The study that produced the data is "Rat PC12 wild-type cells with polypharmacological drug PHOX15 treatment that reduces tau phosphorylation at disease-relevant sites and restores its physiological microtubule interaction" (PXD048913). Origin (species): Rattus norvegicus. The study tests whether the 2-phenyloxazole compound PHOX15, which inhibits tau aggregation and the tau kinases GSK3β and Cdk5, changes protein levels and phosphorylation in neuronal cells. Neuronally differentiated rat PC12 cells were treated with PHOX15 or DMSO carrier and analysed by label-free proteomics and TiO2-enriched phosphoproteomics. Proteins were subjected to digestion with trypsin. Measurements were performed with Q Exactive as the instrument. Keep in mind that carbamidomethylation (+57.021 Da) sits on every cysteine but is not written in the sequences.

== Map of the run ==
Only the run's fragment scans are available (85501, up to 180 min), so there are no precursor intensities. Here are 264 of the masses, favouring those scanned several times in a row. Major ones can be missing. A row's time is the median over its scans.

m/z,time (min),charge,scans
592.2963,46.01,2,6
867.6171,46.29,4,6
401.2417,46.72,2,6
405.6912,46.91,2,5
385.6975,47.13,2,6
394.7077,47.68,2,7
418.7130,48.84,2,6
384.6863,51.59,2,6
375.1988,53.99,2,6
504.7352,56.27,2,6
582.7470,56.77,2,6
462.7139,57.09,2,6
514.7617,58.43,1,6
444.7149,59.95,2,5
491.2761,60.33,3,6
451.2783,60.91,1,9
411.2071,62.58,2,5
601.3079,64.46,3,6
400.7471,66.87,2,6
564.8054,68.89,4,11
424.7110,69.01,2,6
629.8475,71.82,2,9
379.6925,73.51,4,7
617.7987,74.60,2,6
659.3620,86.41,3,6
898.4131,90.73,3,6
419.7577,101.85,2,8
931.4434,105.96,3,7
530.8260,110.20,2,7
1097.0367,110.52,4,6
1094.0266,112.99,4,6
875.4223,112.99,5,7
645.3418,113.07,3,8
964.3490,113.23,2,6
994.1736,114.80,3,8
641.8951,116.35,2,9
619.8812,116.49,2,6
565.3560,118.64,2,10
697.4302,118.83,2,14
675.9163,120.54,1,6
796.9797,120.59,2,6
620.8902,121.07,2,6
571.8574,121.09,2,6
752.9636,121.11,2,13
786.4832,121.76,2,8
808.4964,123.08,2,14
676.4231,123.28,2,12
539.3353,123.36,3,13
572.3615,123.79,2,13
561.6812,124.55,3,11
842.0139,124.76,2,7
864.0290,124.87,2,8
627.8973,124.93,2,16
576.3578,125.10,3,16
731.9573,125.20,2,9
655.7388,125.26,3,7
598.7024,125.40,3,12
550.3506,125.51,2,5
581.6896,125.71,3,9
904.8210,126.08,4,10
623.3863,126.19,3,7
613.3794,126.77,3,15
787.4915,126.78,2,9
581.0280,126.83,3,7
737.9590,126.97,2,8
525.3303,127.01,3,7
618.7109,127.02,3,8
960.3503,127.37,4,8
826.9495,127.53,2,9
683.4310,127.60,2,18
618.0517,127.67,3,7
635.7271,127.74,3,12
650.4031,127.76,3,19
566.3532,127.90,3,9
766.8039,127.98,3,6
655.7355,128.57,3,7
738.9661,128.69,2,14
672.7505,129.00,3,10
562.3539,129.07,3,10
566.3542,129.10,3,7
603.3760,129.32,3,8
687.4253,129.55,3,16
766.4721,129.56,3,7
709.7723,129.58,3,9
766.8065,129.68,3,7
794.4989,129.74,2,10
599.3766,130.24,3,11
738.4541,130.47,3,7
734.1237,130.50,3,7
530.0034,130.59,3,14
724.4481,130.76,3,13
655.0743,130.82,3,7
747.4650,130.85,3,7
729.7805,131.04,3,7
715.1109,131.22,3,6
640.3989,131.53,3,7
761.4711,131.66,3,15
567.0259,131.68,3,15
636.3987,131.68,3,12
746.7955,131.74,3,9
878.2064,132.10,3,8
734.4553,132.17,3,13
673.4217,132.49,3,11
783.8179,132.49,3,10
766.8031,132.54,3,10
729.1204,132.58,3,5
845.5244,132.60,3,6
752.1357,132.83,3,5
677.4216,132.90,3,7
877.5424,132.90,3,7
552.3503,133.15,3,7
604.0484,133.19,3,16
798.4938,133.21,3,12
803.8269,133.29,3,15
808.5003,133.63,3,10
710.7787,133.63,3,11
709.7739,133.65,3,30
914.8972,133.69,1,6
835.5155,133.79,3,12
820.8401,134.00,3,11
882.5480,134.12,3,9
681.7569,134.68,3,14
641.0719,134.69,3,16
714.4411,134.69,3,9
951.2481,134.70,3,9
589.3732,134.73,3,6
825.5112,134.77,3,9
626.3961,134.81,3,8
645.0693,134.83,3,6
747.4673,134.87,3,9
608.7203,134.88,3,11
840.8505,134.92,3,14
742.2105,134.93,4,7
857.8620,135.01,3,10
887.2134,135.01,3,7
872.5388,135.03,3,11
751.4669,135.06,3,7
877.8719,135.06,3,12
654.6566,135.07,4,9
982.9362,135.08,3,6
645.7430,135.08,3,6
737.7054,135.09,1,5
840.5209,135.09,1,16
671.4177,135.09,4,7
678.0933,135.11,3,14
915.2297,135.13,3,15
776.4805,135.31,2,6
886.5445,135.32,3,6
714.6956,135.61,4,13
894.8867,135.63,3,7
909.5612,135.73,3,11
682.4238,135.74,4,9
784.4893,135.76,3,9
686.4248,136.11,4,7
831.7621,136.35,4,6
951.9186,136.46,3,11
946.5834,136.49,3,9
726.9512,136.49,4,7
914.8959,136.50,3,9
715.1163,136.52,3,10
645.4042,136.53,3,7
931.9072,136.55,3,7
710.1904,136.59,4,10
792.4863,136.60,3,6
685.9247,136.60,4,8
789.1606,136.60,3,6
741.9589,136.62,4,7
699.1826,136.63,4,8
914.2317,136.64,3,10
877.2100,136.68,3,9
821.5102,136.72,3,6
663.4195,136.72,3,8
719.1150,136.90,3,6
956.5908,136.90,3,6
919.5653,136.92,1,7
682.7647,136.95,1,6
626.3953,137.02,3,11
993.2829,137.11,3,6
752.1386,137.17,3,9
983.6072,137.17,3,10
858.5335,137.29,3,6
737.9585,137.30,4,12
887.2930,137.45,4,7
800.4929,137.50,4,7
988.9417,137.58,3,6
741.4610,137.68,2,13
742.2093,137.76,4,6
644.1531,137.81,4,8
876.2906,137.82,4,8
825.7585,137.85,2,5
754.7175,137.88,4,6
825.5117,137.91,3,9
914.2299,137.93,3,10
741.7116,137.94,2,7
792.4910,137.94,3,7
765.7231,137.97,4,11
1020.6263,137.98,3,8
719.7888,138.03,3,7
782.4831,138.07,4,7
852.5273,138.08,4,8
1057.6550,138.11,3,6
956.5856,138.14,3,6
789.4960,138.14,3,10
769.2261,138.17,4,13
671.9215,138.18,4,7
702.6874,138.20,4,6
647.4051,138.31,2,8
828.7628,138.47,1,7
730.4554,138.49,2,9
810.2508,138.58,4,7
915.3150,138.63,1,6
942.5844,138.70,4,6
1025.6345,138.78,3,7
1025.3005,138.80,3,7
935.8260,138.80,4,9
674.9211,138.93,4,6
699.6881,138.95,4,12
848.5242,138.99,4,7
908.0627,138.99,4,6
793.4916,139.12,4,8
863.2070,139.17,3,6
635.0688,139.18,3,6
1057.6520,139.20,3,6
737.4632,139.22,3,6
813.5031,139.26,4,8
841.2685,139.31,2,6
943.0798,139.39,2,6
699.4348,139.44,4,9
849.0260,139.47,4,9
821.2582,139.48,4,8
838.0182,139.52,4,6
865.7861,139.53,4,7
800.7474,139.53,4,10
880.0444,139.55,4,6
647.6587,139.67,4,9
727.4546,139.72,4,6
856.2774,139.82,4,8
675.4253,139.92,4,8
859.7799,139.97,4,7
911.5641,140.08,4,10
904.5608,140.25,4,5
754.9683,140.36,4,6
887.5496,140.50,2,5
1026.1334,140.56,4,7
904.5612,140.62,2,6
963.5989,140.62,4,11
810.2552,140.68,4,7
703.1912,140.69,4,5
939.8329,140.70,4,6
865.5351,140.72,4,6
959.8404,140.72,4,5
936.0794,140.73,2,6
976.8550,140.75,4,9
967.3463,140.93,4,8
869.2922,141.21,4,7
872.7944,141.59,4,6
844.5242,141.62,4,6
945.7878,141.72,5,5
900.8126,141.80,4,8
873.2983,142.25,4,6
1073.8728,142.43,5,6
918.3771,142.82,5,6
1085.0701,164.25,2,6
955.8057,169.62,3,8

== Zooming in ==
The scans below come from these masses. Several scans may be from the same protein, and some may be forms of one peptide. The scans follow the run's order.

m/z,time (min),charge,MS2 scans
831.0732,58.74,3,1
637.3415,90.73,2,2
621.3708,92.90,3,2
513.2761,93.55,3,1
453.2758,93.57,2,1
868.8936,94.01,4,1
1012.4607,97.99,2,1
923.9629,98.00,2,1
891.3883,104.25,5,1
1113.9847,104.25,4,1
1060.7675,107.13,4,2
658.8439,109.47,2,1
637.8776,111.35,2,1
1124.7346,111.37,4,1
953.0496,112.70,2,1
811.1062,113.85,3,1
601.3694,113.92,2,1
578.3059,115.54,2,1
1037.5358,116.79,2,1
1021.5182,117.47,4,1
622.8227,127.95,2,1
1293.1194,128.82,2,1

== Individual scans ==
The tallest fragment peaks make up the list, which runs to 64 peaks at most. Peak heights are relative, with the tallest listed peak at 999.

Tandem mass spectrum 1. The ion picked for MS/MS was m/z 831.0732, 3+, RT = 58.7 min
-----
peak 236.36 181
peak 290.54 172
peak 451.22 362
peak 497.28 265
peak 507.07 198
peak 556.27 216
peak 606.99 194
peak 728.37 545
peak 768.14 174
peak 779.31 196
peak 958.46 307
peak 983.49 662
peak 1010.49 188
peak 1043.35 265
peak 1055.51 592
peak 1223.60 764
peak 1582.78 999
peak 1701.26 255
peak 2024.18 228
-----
Peaks accounted for: 451.22 = y9^2, 728.37 = b8, 958.46 = y10, 983.49 = b11, 1055.51 = y11, 1223.60 = y13
Proposed peptide: RSSGTAPAPASPSTPAPGPGGEAESVR
Probability: 60%
Source protein: Spastin (Spast, B2RYN7), if the peptide is right

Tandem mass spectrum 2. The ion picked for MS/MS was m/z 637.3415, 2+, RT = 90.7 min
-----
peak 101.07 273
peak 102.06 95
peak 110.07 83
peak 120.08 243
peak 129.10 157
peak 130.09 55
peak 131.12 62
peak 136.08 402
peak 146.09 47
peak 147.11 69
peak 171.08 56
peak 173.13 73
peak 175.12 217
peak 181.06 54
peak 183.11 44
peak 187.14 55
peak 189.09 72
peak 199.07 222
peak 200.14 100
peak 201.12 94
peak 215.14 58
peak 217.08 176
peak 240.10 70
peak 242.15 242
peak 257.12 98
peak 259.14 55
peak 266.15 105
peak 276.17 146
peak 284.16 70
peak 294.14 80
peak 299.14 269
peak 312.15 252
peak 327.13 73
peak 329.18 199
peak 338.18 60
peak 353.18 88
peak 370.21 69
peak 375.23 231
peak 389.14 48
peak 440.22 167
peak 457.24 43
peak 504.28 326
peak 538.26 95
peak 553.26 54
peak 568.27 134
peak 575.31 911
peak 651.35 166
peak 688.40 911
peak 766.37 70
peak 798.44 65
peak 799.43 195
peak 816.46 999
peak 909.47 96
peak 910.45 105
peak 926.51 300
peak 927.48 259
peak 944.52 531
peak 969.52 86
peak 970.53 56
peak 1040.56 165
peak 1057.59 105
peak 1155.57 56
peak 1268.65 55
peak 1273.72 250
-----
Peaks accounted for: 101.07 = immonium Q, 102.06 = a1, 173.13 = internal SL-28, 175.12 = y1, 183.11 = internal SL-18, 189.09 = a2, 199.07 = b2-18, 201.12 = internal SL, 217.08 = b2, 242.15 = internal LQ, 257.12 = internal QQ, 259.14 = y2-17, 276.17 = y2, 312.15 = b3-18, 329.18 = internal SLQ, 370.21 = internal LQQ, 375.23 = y3, 440.22 = b4-18, 457.24 = internal SLQQ, 504.28 = y4, 568.27 = b5-18, 575.31 = y5, 688.40 = y6, 798.44 = y7-18, 799.43 = y7-17, 816.46 = y7, 926.51 = y8-18, 927.48 = y8-17, 944.52 = y8
Proposed peptide: ESLQQLAEVTR
Probability: 99%
Source protein: Glucosidase 2 subunit beta (Prkcsh, F7EM53)

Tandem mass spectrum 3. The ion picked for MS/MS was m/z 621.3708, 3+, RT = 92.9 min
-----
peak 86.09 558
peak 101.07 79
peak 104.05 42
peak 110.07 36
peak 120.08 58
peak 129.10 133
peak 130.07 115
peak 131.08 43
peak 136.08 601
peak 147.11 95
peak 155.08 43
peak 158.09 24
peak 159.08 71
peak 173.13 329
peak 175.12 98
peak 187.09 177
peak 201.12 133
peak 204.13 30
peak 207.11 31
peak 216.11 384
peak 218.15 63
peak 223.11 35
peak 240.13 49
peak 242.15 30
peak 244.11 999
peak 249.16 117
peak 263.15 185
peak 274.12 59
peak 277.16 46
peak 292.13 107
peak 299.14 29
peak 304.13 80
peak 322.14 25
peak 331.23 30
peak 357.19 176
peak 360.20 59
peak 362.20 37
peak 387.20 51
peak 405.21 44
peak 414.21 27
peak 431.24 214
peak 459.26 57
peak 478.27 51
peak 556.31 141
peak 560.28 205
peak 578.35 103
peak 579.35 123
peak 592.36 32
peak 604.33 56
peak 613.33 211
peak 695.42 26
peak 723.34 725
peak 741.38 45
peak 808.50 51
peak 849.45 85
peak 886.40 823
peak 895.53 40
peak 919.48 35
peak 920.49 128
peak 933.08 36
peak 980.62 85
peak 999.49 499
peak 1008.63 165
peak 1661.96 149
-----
Peaks accounted for: 101.07 = immonium Q, 129.10 = y1-18, 147.11 = y1, 173.13 = a2, 201.12 = b2, 204.13 = y2, 362.20 = y4, 459.26 = y5, 556.31 = y6, 613.33 = y7, 695.42 = b6, 741.38 = y8, 808.50 = b7, 895.53 = b8, 1008.63 = b9, 1661.96 = y16
Proposed peptide: TVLQRPLSLIQGPPGTGK
Probability: 90%
Source protein: Regulator of nonsense transcripts 1 (Upf1, A0A0U1RS25)
Probable co-eluting peptide: GWLYYEAGQR, charge 2, m/z 621.80; its peaks: 175.12 = y1, 244.11 = b2, 357.19 = b3, 360.20 = y3, 431.24 = y4, 560.28 = y5, 723.34 = y6, 886.40 = y7, 999.49 = y8

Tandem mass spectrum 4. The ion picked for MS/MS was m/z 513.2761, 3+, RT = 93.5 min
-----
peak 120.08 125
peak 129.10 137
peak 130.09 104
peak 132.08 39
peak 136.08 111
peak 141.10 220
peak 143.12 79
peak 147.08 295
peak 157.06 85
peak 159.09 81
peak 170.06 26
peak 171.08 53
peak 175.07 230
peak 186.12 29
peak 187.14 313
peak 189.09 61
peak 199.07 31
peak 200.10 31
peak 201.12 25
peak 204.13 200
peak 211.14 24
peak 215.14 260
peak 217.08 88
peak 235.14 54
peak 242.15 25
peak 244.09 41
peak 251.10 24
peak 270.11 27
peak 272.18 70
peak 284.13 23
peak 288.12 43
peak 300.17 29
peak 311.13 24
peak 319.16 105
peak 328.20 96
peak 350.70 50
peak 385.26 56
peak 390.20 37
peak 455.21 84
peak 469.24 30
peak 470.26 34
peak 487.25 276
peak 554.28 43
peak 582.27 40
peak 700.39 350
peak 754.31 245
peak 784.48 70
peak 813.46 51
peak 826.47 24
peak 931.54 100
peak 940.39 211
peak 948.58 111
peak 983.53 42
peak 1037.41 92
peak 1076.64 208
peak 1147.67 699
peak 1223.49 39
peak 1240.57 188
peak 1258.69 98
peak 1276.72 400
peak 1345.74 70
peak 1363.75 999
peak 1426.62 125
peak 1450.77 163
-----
Peaks accounted for: 120.08 = immonium F, 147.08 = a2, 157.06 = b2-18, 175.07 = b2, 189.09 = internal SE-28, 199.07 = internal SE-18, 200.10 = internal AQ, 211.14 = internal PL, 217.08 = internal SE, 244.09 = b3-18, 270.11 = internal SEA-18, 288.12 = internal SEA, 385.26 = y3, 784.48 = y6-17, 931.54 = y7-17, 948.58 = y7, 1076.64 = y8, 1147.67 = y9, 1258.69 = y10-18, 1276.72 = y10, 1345.74 = y11-18, 1363.75 = y11, 1450.77 = y12
Proposed peptide: SSSEAQFFLRPLR
Probability: 99%
Source protein: Contactin-associated protein 1 (Cntnap1, P97846)

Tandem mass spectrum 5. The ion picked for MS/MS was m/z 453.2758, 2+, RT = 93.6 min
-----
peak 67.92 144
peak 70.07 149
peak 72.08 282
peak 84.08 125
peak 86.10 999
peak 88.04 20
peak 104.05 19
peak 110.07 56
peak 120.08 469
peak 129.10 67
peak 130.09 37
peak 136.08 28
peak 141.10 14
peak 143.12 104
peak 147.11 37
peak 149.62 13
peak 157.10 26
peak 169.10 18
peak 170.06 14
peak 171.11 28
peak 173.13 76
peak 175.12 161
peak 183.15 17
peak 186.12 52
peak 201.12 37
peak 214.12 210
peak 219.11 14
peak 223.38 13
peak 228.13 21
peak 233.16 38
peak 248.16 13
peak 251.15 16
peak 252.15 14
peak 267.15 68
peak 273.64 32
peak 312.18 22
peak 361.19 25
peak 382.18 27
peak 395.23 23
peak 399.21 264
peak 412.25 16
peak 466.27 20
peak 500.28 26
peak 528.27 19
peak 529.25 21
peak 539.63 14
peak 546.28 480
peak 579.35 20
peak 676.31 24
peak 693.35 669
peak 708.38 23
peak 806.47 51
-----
Peaks accounted for: 72.08 = immonium V, 84.08 = immonium K-17, 86.10 = immonium L/I, 120.08 = immonium F, 129.10 = a2, 130.09 = y1-17, 143.12 = internal GL-28, 147.11 = y1, 157.10 = b2, 171.11 = internal GL, 186.12 = a3, 214.12 = b3, 219.11 = internal AF, 228.13 = internal GGL, 248.16 = y2, 395.23 = y3, 466.27 = y4, 579.35 = y5, 806.47 = y8
Proposed peptide: VGGLLAFTK
Probability: 99%
Source protein: DNA polymerase delta catalytic subunit (Pold1, O54747)

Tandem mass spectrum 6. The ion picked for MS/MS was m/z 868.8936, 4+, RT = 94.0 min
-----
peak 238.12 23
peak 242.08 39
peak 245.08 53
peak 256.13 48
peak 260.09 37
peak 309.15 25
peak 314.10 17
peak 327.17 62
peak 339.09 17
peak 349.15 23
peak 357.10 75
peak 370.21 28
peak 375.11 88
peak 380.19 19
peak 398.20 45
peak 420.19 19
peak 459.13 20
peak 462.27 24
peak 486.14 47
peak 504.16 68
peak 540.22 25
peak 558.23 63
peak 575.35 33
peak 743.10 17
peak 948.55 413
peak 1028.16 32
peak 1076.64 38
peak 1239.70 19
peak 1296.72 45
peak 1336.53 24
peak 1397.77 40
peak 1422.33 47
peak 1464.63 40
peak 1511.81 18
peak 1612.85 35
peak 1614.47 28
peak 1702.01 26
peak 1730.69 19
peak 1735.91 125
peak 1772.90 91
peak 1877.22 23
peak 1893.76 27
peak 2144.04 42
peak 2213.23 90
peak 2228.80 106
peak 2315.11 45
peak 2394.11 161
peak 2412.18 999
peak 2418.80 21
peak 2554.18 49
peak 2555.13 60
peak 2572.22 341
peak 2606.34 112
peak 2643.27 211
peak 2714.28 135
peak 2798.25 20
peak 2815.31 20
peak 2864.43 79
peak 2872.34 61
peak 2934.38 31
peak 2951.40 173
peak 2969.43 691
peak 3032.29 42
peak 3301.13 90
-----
Peaks accounted for: 238.12 = internal PGT-18, 242.08 = b3-18, 245.08 = internal DE, 256.13 = internal PGT, 260.09 = b3, 327.17 = internal PGTA, 357.10 = b4-18, 375.11 = b4, 398.20 = internal PGTAA, 462.27 = y4, 486.14 = b5-18, 504.16 = b5, 558.23 = internal PGTAAC, 575.35 = y5, 948.55 = y8, 1076.64 = y9, 1239.70 = y10, 1296.72 = y11, 1397.77 = y12, 1511.81 = y13, 1612.85 = y14, 1772.90 = y15, 2144.04 = y18, 2315.11 = y20, 2412.18 = y21, 2554.18 = y22-18, 2555.13 = y22-17, 2572.22 = y22, 2643.27 = y23, 2714.28 = y24, 2798.25 = y25-17, 2815.31 = y25, 2872.34 = y26, 2951.40 = y27-18, 2969.43 = y27
Proposed peptide: DGSDEPGTAACPNGSFHCTNTGYKPLYILSSR
Probability: 99%
Source protein: Glucosidase 2 subunit beta (Prkcsh, F7EM53)

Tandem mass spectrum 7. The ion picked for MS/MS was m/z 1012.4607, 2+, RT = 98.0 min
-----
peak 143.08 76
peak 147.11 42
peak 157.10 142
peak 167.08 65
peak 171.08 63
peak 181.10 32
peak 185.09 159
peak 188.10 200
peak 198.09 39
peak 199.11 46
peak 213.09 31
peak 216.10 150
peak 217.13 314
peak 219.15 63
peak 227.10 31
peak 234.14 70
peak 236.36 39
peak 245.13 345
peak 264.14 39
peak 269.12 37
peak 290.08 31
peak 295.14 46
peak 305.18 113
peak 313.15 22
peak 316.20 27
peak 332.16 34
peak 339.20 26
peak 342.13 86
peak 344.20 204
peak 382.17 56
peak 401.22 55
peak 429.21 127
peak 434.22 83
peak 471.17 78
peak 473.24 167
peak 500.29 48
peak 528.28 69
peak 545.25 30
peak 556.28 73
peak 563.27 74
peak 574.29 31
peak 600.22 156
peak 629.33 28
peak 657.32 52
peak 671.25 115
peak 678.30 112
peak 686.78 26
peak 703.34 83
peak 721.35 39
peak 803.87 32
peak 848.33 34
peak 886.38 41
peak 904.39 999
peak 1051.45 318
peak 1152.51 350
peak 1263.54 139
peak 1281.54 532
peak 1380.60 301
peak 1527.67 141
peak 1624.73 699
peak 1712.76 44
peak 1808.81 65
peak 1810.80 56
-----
Peaks accounted for: 147.11 = y1, 157.10 = internal PS-28, 167.08 = internal PS-18, 181.10 = internal TP-18, 185.09 = internal PS, 188.10 = a2, 198.09 = b2-18, 199.11 = internal TP, 216.10 = b2, 217.13 = internal PF-28, 227.10 = internal PE, 234.14 = y2, 245.13 = internal PF, 295.14 = b3-18, 305.18 = y3, 313.15 = b3, 332.16 = internal SPF, 342.13 = internal PED, 344.20 = internal PFV, 382.17 = b4-18, 429.21 = internal PSPF, 434.22 = y4, 471.17 = internal PEDE, 473.24 = internal PFVE, 528.28 = internal PSPFV, 545.25 = y5-18, 563.27 = y5, 574.29 = internal PFVET, 600.22 = internal PEDEE, 657.32 = internal PSPFVE, 671.25 = internal PEDEEA, 678.30 = y6, 721.35 = internal PFVETF, 803.87 = y14-18^2, 886.38 = y8-18, 904.39 = y8, 1051.45 = y9, 1152.51 = y10, 1263.54 = y11-18, 1281.54 = y11, 1380.60 = y12, 1527.67 = y13, 1624.73 = y14, 1808.81 = y16
Proposed peptide: NTPSPFVETFPEDEEASK
Probability: 99%
Source protein: Glutamate--cysteine ligase catalytic subunit (Gclc, P19468)

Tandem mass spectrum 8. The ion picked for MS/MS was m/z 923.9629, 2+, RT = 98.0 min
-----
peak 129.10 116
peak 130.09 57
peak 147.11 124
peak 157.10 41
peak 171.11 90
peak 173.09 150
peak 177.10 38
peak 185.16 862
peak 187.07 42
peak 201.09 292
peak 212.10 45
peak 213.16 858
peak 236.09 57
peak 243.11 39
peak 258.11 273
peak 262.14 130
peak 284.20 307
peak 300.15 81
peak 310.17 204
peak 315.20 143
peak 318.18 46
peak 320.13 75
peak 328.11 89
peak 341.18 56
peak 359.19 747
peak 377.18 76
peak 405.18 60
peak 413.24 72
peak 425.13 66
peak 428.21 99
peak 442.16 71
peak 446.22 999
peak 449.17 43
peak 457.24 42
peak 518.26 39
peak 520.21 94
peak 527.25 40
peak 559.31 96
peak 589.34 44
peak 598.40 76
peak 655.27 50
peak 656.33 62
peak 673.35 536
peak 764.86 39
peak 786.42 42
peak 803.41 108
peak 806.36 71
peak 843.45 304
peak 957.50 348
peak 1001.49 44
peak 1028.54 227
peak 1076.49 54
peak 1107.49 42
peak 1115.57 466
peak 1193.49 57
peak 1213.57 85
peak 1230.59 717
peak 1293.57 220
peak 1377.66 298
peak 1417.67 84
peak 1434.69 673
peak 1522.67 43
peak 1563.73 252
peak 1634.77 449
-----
Peaks accounted for: 129.10 = y1-18, 130.09 = y1-17, 147.11 = y1, 171.11 = internal VA, 173.09 = internal AE-28, 185.16 = a2, 187.07 = internal EG, 201.09 = internal AE, 213.16 = b2, 243.11 = internal ANG, 258.11 = internal AEG, 262.14 = y2, 284.20 = b3, 300.15 = internal VAE, 320.13 = internal GFD, 341.18 = y3-18, 359.19 = y3, 405.18 = internal AEGF, 413.24 = b4, 428.21 = y4-18, 446.22 = y4, 449.17 = internal EGFD, 559.31 = y5, 656.33 = y6-17, 673.35 = y6, 786.42 = y7, 843.45 = y8, 957.50 = y9, 1028.54 = y10, 1115.57 = y11, 1213.57 = y12-17, 1230.59 = y12, 1377.66 = y13, 1417.67 = y14-17, 1434.69 = y14, 1563.73 = y15, 1634.77 = y16
Proposed peptide: LVAEGFDSANGINISPDK
Probability: 99%
Source protein: Serum paraoxonase/arylesterase 2 (Pon2, Q6AXM8)

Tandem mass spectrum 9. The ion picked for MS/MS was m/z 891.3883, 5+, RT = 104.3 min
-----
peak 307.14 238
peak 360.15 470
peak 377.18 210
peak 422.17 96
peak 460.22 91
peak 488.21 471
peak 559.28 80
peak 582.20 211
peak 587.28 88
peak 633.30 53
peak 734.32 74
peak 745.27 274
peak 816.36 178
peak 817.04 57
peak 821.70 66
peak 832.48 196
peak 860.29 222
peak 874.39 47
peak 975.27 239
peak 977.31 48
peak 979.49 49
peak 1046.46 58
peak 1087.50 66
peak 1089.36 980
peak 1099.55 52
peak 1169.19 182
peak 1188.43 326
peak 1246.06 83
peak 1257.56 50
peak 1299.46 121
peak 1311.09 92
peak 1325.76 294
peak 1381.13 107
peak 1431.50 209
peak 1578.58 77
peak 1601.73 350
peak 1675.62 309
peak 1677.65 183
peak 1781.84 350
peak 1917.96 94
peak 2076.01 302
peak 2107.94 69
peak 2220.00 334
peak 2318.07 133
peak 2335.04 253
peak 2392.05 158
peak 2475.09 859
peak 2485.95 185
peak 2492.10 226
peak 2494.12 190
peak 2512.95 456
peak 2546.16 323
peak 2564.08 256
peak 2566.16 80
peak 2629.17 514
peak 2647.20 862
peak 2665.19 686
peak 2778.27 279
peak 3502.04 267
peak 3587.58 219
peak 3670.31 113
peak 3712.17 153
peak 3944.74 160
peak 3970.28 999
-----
Peaks accounted for: 307.14 = y2, 360.15 = internal PFD, 422.17 = y3, 488.21 = internal PFDQ, 582.20 = y4, 587.28 = internal PFDQV, 734.32 = internal PFTCLD, 745.27 = y5, 860.29 = y6, 1089.36 = y8, 1188.43 = y9, 1257.56 = b11, 1299.46 = y10-17, 1381.13 = b25-17^2, 1431.50 = y11, 1578.58 = y12, 1601.73 = b14, 1675.62 = y13, 2220.00 = b19, 2335.04 = b20, 2392.05 = b21, 2475.09 = b22-18, 2546.16 = b23-18, 2647.20 = b24-18, 2665.19 = b24, 2778.27 = b25
Proposed peptide: GVSLSNHHFYDESKPFTCLDGTATIPFDQVNDDYCDCK
Probability: 90%
Source protein: Glucosidase 2 subunit beta (Prkcsh, F7EM53)

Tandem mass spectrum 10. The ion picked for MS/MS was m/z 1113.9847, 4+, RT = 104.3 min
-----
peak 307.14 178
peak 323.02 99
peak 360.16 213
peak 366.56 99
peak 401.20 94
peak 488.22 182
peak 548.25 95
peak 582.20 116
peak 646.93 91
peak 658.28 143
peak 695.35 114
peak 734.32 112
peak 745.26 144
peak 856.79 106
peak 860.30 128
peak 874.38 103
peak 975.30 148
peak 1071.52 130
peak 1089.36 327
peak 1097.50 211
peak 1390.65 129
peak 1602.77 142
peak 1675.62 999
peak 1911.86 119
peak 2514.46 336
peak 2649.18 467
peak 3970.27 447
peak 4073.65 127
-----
The same neutral mass as scan 9, in a different charge state and at about the same time. Shared peaks include that scan's y2, y4, y5, y6, y8 and y13.
Peaks accounted for: 307.14 = y2, 360.16 = internal PFD, 488.22 = internal PFDQ, 582.20 = y4, 695.35 = b7, 734.32 = internal PFTCLD, 745.26 = y5, 860.30 = y6, 975.30 = y7, 1089.36 = y8, 1675.62 = y13
Proposed peptide: GVSLSNHHFYDESKPFTCLDGTATIPFDQVNDDYCDCK
Probability: 60%
Source protein: Glucosidase 2 subunit beta (Prkcsh, F7EM53), if the peptide is right

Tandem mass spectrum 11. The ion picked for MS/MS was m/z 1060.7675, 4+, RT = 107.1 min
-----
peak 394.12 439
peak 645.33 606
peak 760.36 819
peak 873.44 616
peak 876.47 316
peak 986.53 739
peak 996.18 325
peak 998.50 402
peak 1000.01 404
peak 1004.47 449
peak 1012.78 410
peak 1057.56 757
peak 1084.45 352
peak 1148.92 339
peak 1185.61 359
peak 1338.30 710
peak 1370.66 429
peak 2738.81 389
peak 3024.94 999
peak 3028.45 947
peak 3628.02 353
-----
Peaks accounted for: 645.33 = y6, 760.36 = y7, 873.44 = b8, 986.53 = b9, 1057.56 = y10, 1185.61 = y11
Proposed peptide: EVPPPQQPLRPPSPAEDEKMPPYDEETQAIIDAAQEAR
Probability: 60%
Source protein: Glucosidase 2 subunit beta (Prkcsh, F7EM53), if the peptide is right

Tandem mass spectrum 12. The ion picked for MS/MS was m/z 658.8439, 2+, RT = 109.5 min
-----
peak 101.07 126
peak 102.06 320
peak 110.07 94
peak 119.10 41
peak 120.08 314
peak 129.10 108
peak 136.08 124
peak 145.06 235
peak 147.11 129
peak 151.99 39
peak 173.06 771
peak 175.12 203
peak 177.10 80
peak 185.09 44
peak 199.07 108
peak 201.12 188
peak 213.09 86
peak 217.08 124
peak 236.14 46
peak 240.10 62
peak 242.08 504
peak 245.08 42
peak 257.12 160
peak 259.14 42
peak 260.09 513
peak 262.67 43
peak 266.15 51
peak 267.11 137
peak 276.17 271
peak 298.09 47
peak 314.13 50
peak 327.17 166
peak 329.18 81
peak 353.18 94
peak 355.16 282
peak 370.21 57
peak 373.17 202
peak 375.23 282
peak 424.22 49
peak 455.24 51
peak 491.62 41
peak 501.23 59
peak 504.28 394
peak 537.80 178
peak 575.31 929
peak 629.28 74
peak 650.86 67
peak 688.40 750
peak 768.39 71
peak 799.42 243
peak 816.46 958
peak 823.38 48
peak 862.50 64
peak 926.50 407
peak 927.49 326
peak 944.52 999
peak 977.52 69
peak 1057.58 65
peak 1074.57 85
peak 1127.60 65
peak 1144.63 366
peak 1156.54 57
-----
Against scan 2, the neutral mass is about 43.00 Da heavier. Shared peaks include scan 2's y1, y2, y3, y4, y5, y6, y7 and y8. Shifted by that mass: scan 2's b2 to 260.09.
Peaks accounted for: 101.07 = immonium Q, 102.06 = immonium E, 145.06 = a1, 173.06 = b1, 175.12 = y1, 201.12 = internal SL, 242.08 = b2-18, 257.12 = internal QQ, 259.14 = y2-17, 260.09 = b2, 276.17 = y2, 329.18 = internal SLQ, 355.16 = b3-18, 370.21 = internal LQQ, 373.17 = b3, 375.23 = y3, 501.23 = b4, 504.28 = y4, 575.31 = y5, 629.28 = b5, 688.40 = y6, 799.42 = y7-17, 816.46 = y7, 926.50 = y8-18, 927.49 = y8-17, 944.52 = y8, 1127.60 = y10-17, 1144.63 = y10
Proposed peptide: [Carbamyl]-ESLQQLAEVTR
Probability: 90%
Source protein: Glucosidase 2 subunit beta (Prkcsh, F7EM53)

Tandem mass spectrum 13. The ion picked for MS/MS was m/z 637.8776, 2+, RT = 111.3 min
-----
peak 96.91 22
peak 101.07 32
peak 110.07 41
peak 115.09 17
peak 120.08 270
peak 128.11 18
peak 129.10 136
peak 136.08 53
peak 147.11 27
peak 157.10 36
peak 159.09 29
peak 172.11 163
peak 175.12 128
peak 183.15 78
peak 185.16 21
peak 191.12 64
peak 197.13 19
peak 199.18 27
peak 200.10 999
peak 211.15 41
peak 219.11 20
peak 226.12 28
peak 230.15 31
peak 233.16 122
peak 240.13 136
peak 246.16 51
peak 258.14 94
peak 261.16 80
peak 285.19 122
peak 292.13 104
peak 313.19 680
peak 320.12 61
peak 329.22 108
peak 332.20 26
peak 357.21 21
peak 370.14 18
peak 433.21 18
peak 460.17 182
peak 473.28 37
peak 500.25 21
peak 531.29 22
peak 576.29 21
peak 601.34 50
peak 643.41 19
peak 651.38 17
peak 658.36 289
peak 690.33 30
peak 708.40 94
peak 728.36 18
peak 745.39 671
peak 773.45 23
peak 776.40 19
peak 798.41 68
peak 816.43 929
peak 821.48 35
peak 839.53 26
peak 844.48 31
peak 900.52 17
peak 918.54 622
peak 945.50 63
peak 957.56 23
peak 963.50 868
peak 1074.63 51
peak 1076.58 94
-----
Peaks accounted for: 136.08 = immonium Y, 175.12 = y1, 230.15 = a3, 240.13 = b3-18, 258.14 = b3, 329.22 = a4, 357.21 = b4, 651.38 = y5, 708.40 = y6, 821.48 = y7, 900.52 = b9, 918.54 = y8, 1074.63 = y10
Proposed peptide: VTGVPLGYLLSR
Probability: 99%
Source protein: DNA polymerase delta catalytic subunit (Pold1, O54747)

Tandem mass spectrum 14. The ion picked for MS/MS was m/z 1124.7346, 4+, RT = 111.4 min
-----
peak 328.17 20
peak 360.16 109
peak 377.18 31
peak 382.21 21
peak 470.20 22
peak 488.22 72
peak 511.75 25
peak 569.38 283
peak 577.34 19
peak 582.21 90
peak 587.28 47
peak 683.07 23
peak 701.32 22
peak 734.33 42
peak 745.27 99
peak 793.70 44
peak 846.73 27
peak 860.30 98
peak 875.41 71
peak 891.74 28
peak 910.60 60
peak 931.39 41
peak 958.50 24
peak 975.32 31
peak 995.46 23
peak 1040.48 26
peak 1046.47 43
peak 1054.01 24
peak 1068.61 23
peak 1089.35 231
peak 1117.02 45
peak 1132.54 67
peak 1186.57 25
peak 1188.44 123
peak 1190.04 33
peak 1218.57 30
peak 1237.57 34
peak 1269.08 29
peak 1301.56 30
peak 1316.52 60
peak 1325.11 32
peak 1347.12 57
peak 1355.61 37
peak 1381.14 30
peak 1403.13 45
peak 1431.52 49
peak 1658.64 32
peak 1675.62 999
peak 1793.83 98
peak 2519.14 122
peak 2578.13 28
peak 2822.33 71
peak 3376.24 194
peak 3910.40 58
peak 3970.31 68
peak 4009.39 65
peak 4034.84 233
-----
Peaks accounted for: 360.16 = internal PFD, 382.21 = b4-18, 488.22 = internal PFDQ, 511.75 = b9^2, 582.21 = y4, 587.28 = internal PFDQV, 745.27 = y5, 860.30 = y6, 875.41 = b8, 975.32 = y7, 995.46 = b17^2, 1089.35 = y8, 1188.44 = y9, 1431.52 = y11, 1658.64 = y13-17, 1675.62 = y13
Proposed peptide: [Carbamyl]-GVSLSNHHFYDESKPFTCLDGTATIPFDQVNDDYCDCK
Probability: 35%
Source protein: Glucosidase 2 subunit beta (Prkcsh, F7EM53), if the peptide is right

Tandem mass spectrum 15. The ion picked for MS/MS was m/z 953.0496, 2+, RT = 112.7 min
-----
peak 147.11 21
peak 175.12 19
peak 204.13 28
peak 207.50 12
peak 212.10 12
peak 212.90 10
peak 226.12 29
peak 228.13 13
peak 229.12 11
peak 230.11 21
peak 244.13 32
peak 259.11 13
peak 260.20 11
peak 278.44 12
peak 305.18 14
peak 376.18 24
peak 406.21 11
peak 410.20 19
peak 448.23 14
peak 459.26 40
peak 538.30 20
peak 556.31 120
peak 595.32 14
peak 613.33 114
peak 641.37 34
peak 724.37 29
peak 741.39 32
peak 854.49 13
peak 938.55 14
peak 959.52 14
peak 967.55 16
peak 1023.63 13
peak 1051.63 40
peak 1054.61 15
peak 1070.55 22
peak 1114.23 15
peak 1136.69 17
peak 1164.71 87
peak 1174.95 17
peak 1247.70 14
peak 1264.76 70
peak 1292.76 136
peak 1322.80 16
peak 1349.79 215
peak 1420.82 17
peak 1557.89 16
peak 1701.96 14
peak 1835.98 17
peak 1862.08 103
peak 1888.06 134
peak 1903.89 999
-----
Compared with scan 3, the neutral mass is about 42.99 Da heavier. Recurring here: scan 3's y1, y2, y5, y6, y7 and y8. Moved by the same mass: scan 3's b9 to 1051.63.
Peaks accounted for: 147.11 = y1, 204.13 = y2, 226.12 = b2-18, 244.13 = b2, 305.18 = y3, 410.20 = internal PPGTG, 459.26 = y5, 538.30 = y6-18, 556.31 = y6, 595.32 = y7-18, 613.33 = y7, 641.37 = b5, 724.37 = y8-17, 741.39 = y8, 938.55 = b8, 967.55 = y10, 1023.63 = a9, 1051.63 = b9, 1164.71 = b10, 1247.70 = y13-17, 1292.76 = b11, 1349.79 = b12, 1420.82 = y14, 1701.96 = b16
Proposed peptide: [Carbamyl]-TVLQRPLSLIQGPPGTGK
Probability: 90%
Source protein: Regulator of nonsense transcripts 1 (Upf1, A0A0U1RS25)

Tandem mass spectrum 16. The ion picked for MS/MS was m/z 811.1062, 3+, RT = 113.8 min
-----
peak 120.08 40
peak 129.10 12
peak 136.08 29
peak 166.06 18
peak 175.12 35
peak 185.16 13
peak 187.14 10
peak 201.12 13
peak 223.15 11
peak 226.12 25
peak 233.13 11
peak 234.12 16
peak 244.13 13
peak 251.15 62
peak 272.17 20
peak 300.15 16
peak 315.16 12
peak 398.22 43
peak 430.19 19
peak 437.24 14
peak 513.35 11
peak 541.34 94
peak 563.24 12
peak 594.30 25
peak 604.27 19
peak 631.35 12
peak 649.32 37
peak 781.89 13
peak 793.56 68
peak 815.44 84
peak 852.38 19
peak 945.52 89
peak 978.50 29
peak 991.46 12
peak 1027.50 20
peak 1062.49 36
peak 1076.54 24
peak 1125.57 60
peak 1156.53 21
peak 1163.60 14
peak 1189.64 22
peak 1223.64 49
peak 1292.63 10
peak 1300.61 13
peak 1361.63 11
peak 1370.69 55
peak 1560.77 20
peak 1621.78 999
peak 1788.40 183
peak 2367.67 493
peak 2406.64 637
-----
Peaks accounted for: 120.08 = immonium F, 136.08 = immonium Y, 175.12 = y1, 513.35 = a5, 541.34 = b5, 631.35 = y5, 815.44 = y7, 978.50 = y8, 1125.57 = y9
Proposed peptide: RSALIPPLEETVFYPSPYPVR
Probability: 90%
Source protein: Presenilin-associated rhomboid-like protein, mitochondrial (Parl, Q3B8P0)

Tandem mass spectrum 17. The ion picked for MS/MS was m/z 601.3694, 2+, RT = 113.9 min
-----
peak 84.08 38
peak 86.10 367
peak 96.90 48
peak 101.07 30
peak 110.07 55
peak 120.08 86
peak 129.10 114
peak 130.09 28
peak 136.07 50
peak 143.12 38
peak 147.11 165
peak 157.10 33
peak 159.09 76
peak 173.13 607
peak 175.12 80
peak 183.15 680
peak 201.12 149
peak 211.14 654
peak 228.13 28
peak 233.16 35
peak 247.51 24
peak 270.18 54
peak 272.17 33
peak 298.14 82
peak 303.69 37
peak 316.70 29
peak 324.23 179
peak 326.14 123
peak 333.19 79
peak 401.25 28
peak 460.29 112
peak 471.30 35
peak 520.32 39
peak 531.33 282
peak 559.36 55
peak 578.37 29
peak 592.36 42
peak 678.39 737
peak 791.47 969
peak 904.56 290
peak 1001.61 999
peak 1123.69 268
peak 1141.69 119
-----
Peaks accounted for: 86.10 = immonium L/I, 120.08 = immonium F, 173.13 = a2, 175.12 = y1, 183.15 = internal PL-28, 201.12 = b2, 211.14 = internal PL, 270.18 = a3, 324.23 = internal PLL, 460.29 = y4, 471.30 = internal PLLF, 531.33 = y5, 592.36 = p-18^2, 678.39 = y6, 791.47 = y7, 904.56 = y8, 1001.61 = y9
Proposed peptide: TVPLLFASVVR
Probability: 99%
Source protein: Arachidonate--CoA ligase (Slc27a4, A6JTS4)

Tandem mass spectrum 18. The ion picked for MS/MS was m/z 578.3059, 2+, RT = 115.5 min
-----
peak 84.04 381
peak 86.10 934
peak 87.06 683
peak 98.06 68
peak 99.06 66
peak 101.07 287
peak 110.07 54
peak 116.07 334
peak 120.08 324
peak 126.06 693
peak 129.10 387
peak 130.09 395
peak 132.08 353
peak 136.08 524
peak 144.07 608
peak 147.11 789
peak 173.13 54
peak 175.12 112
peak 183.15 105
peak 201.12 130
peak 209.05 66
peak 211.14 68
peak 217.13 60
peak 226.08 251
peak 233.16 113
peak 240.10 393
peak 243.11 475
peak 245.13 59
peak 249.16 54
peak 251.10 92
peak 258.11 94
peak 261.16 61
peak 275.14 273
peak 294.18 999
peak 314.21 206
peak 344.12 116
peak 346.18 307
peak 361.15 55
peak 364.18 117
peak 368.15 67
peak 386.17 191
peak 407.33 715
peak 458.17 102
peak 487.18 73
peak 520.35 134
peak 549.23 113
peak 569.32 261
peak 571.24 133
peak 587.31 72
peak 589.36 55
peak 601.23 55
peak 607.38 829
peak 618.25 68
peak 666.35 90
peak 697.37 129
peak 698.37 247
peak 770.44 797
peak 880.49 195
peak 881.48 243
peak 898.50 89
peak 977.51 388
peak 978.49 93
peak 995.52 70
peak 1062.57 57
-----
Peaks accounted for: 84.04 = immonium Q-17, 86.10 = immonium L/I, 87.06 = immonium N, 101.07 = immonium Q, 116.07 = a1, 120.08 = immonium F, 129.10 = y1-18, 130.09 = y1-17, 136.08 = immonium Y, 144.07 = b1, 147.11 = y1, 173.13 = internal SI-28, 201.12 = internal SI, 233.16 = internal LF-28, 240.10 = b2-18, 243.11 = internal NQ, 251.10 = internal YS, 258.11 = b2, 261.16 = internal LF, 294.18 = y2, 314.21 = internal SIL, 346.18 = internal YSI-18, 364.18 = internal YSI, 368.15 = b3-18, 386.17 = b3, 520.35 = y4, 549.23 = b4, 607.38 = y5, 618.25 = b5-18, 770.44 = y6, 880.49 = y7-18, 881.48 = y7-17, 898.50 = y7, 995.52 = y8-17
Proposed peptide: [Acetyl]-TNQYSILFK
Probability: 99%
Source protein: Superkiller complex protein 8 (Skic8, Q4V7A0)

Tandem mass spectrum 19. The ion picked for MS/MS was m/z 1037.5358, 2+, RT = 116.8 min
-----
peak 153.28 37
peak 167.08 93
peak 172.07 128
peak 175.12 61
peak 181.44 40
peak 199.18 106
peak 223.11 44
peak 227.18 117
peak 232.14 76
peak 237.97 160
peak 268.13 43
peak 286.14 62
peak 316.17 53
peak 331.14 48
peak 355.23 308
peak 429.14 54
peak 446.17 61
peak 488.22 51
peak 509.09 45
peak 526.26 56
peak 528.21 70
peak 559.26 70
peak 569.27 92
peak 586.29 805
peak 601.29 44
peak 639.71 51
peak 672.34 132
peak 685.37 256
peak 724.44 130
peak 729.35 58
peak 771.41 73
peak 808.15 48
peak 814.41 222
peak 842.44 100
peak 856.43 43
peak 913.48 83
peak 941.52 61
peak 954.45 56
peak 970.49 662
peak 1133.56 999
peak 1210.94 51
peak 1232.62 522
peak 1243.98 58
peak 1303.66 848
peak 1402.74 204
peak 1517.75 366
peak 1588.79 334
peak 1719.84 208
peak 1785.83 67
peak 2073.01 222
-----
Peaks accounted for: 175.12 = y1, 199.18 = a2, 227.18 = b2, 232.14 = y2, 286.14 = internal ADV, 331.14 = internal QMA, 355.23 = b3, 446.17 = internal QMAD, 569.27 = y6-17, 586.29 = y6, 672.34 = b6, 685.37 = y7, 771.41 = b7, 814.41 = y8, 842.44 = b8, 913.48 = y9, 941.52 = b9, 970.49 = y10, 1133.56 = y11, 1232.62 = y12, 1303.66 = y13, 1402.74 = y14, 1517.75 = y15, 1588.79 = y16, 1719.84 = y17
Proposed peptide: LLQMADVAVYGVEVPGAEGR
Probability: 99%
Source protein: Arachidonate--CoA ligase (Slc27a4, A6JTS4)

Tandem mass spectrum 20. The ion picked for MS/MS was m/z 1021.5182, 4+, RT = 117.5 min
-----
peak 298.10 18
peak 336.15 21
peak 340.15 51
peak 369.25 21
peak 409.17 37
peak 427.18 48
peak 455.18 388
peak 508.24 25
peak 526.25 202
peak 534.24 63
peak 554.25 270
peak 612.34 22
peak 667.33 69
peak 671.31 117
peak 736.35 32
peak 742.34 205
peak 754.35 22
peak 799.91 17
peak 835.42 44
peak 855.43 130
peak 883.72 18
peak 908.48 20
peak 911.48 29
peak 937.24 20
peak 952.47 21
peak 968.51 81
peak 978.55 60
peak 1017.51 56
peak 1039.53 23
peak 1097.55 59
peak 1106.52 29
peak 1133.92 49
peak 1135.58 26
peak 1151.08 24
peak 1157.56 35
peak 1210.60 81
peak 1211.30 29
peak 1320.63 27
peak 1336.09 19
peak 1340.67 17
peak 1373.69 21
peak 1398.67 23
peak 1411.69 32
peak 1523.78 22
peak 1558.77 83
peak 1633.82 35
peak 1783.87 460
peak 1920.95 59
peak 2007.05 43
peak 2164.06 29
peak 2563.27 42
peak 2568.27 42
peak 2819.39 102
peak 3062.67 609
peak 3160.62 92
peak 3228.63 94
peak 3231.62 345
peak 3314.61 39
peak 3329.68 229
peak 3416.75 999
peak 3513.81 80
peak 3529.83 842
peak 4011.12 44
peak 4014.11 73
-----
Peaks accounted for: 298.10 = internal CH, 336.15 = y5^2, 340.15 = b3, 427.18 = a4, 455.18 = b4, 526.25 = a5, 534.24 = y4, 554.25 = b5, 667.33 = b6, 671.31 = y5, 736.35 = b7-18, 742.34 = y6, 754.35 = b7, 835.42 = b8-18, 855.43 = y7, 952.47 = y16-17^2, 968.51 = y8, 1097.55 = y9, 1523.78 = y13, 1783.87 = y15, 1920.95 = y16, 3228.63 = b29, 3329.68 = y29, 3416.75 = y30, 3529.83 = y31
Proposed peptide: [Gln->pyro-Glu]-QIDDVLSVASVRPAVLQVECHPYLAQNELIAHCQAR
Probability: 90%
Source protein: Aldo-keto reductase family 1 member A1 (Akr1a1, P51635)

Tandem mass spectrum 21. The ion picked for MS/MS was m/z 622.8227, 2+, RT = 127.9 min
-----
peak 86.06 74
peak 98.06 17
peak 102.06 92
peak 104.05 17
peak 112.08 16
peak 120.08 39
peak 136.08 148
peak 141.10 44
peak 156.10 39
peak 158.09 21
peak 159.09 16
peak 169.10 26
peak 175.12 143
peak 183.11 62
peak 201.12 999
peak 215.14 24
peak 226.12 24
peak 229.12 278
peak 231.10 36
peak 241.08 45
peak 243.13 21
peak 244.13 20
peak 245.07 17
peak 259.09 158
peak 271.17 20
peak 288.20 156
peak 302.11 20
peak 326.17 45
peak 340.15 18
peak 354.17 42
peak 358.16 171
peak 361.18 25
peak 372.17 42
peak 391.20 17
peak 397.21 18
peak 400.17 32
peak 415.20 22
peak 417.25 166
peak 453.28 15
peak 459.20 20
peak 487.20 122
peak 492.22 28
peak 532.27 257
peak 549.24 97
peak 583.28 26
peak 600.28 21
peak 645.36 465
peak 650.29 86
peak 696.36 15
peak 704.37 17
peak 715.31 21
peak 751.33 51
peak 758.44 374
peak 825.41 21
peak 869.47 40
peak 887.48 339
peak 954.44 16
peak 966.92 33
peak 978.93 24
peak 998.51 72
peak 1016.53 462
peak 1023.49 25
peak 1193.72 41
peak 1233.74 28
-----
Peaks accounted for: 102.06 = immonium E, 158.09 = y1-17, 175.12 = y1, 201.12 = a2, 215.14 = internal IE-28, 229.12 = b2, 231.10 = internal EE-28, 241.08 = internal EE-18, 243.13 = internal IE, 245.07 = internal DE, 259.09 = internal EE, 271.17 = y2-17, 288.20 = y2, 340.15 = b3-18, 354.17 = internal IEE-18, 358.16 = b3, 372.17 = internal IEE, 417.25 = y3, 459.20 = a4, 487.20 = b4, 532.27 = y4, 600.28 = b5, 645.36 = y5, 758.44 = y6, 869.47 = y7-18, 887.48 = y7, 998.51 = y8-18, 1016.53 = y8
Proposed peptide: DIEEIIDELR
Probability: 99%
Source protein: NADH dehydrogenase [ubiquinone] flavoprotein 2, mitochondrial (Ndufv2, P19234)
Probable co-eluting peptide: APIDWIEEYTTGMADR, charge 3, m/z 623.29; its peaks: 169.10 = b2, 361.18 = y3, 397.21 = b4, 492.22 = y4, 549.24 = y5, 583.28 = b5, 650.29 = y6, 825.41 = b7

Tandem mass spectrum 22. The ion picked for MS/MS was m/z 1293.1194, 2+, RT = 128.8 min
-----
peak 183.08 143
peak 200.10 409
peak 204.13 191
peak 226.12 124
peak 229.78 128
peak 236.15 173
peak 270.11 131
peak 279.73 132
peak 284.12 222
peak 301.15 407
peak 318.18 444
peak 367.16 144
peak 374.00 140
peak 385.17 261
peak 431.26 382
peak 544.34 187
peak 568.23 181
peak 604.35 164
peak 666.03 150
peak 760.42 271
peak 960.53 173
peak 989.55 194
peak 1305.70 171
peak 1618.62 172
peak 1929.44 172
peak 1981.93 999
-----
Peaks accounted for: 183.08 = b2-17, 200.10 = b2, 204.13 = y2, 284.12 = b3-17, 301.15 = b3, 318.18 = y3, 385.17 = internal EPSA, 431.26 = y4, 544.34 = y5, 760.42 = y7, 960.53 = y9, 1305.70 = y12
Proposed peptide: AQTSSEPSAEEYTLMSIDTIINGK
Probability: 90%
Source protein: Glutamate--cysteine ligase catalytic subunit (Gclc, P19468)

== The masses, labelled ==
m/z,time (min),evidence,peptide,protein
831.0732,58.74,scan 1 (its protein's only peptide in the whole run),RSSGTAPAPASPSTPAPGPGGEAESVR (uncertain),"Spast, if the peptide is right (rests on one peptide)"
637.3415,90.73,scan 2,ESLQQLAEVTR,Prkcsh
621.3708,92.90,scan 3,TVLQRPLSLIQGPPGTGK,Upf1
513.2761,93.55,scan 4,SSSEAQFFLRPLR,Cntnap1
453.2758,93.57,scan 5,VGGLLAFTK,Pold1
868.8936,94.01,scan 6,DGSDEPGTAACPNGSFHCTNTGYKPLYILSSR,Prkcsh
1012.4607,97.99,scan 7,NTPSPFVETFPEDEEASK,Gclc
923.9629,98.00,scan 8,LVAEGFDSANGINISPDK,Pon2
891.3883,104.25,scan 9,GVSLSNHHFYDESKPFTCLDGTATIPFDQVNDDYCDCK,Prkcsh
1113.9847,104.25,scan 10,GVSLSNHHFYDESKPFTCLDGTATIPFDQVNDDYCDCK (uncertain),"Prkcsh, if the peptide is right"
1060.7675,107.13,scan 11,EVPPPQQPLRPPSPAEDEKMPPYDEETQAIIDAAQEAR (uncertain),"Prkcsh, if the peptide is right"
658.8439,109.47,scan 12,[Carbamyl]-ESLQQLAEVTR,Prkcsh
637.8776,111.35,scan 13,VTGVPLGYLLSR,Pold1
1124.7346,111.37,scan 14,[Carbamyl]-GVSLSNHHFYDESKPFTCLDGTATIPFDQVNDDYCDCK (only a guess),"Prkcsh, if the peptide is right"
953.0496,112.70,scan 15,[Carbamyl]-TVLQRPLSLIQGPPGTGK,Upf1
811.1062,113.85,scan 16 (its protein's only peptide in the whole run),RSALIPPLEETVFYPSPYPVR,Parl (rests on one peptide)
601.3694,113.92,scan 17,TVPLLFASVVR,Slc27a4
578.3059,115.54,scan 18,[Acetyl]-TNQYSILFK,Skic8
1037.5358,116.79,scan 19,LLQMADVAVYGVEVPGAEGR,Slc27a4
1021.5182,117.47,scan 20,[Gln->pyro-Glu]-QIDDVLSVASVRPAVLQVECHPYLAQNELIAHCQAR,Akr1a1
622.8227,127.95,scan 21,DIEEIIDELR,Ndufv2
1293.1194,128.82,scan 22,AQTSSEPSAEEYTLMSIDTIINGK,Gclc

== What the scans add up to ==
- Scans 2, 6, 9 and 12: 3 peptides of Glucosidase 2 subunit beta (Prkcsh, F7EM53). These scans cover residues 21-90 and 124-134 of its 525 residues. Scans 10, 11 and 14 may belong here too.
- Scans 5 and 13: 2 peptides of DNA polymerase delta catalytic subunit (Pold1, O54747). These scans cover residues 534-545 and 995-1003 of its 1103 residues.
- Scans 7 and 22: 2 peptides of Glutamate--cysteine ligase catalytic subunit (Gclc, P19468). These scans cover residues 212-229 and 504-527 of its 637 residues.
- Scans 17 and 19: 2 peptides of Arachidonate--CoA ligase (Slc27a4, A6JTS4). These scans cover residues 75-85 and 528-547 of its 643 residues.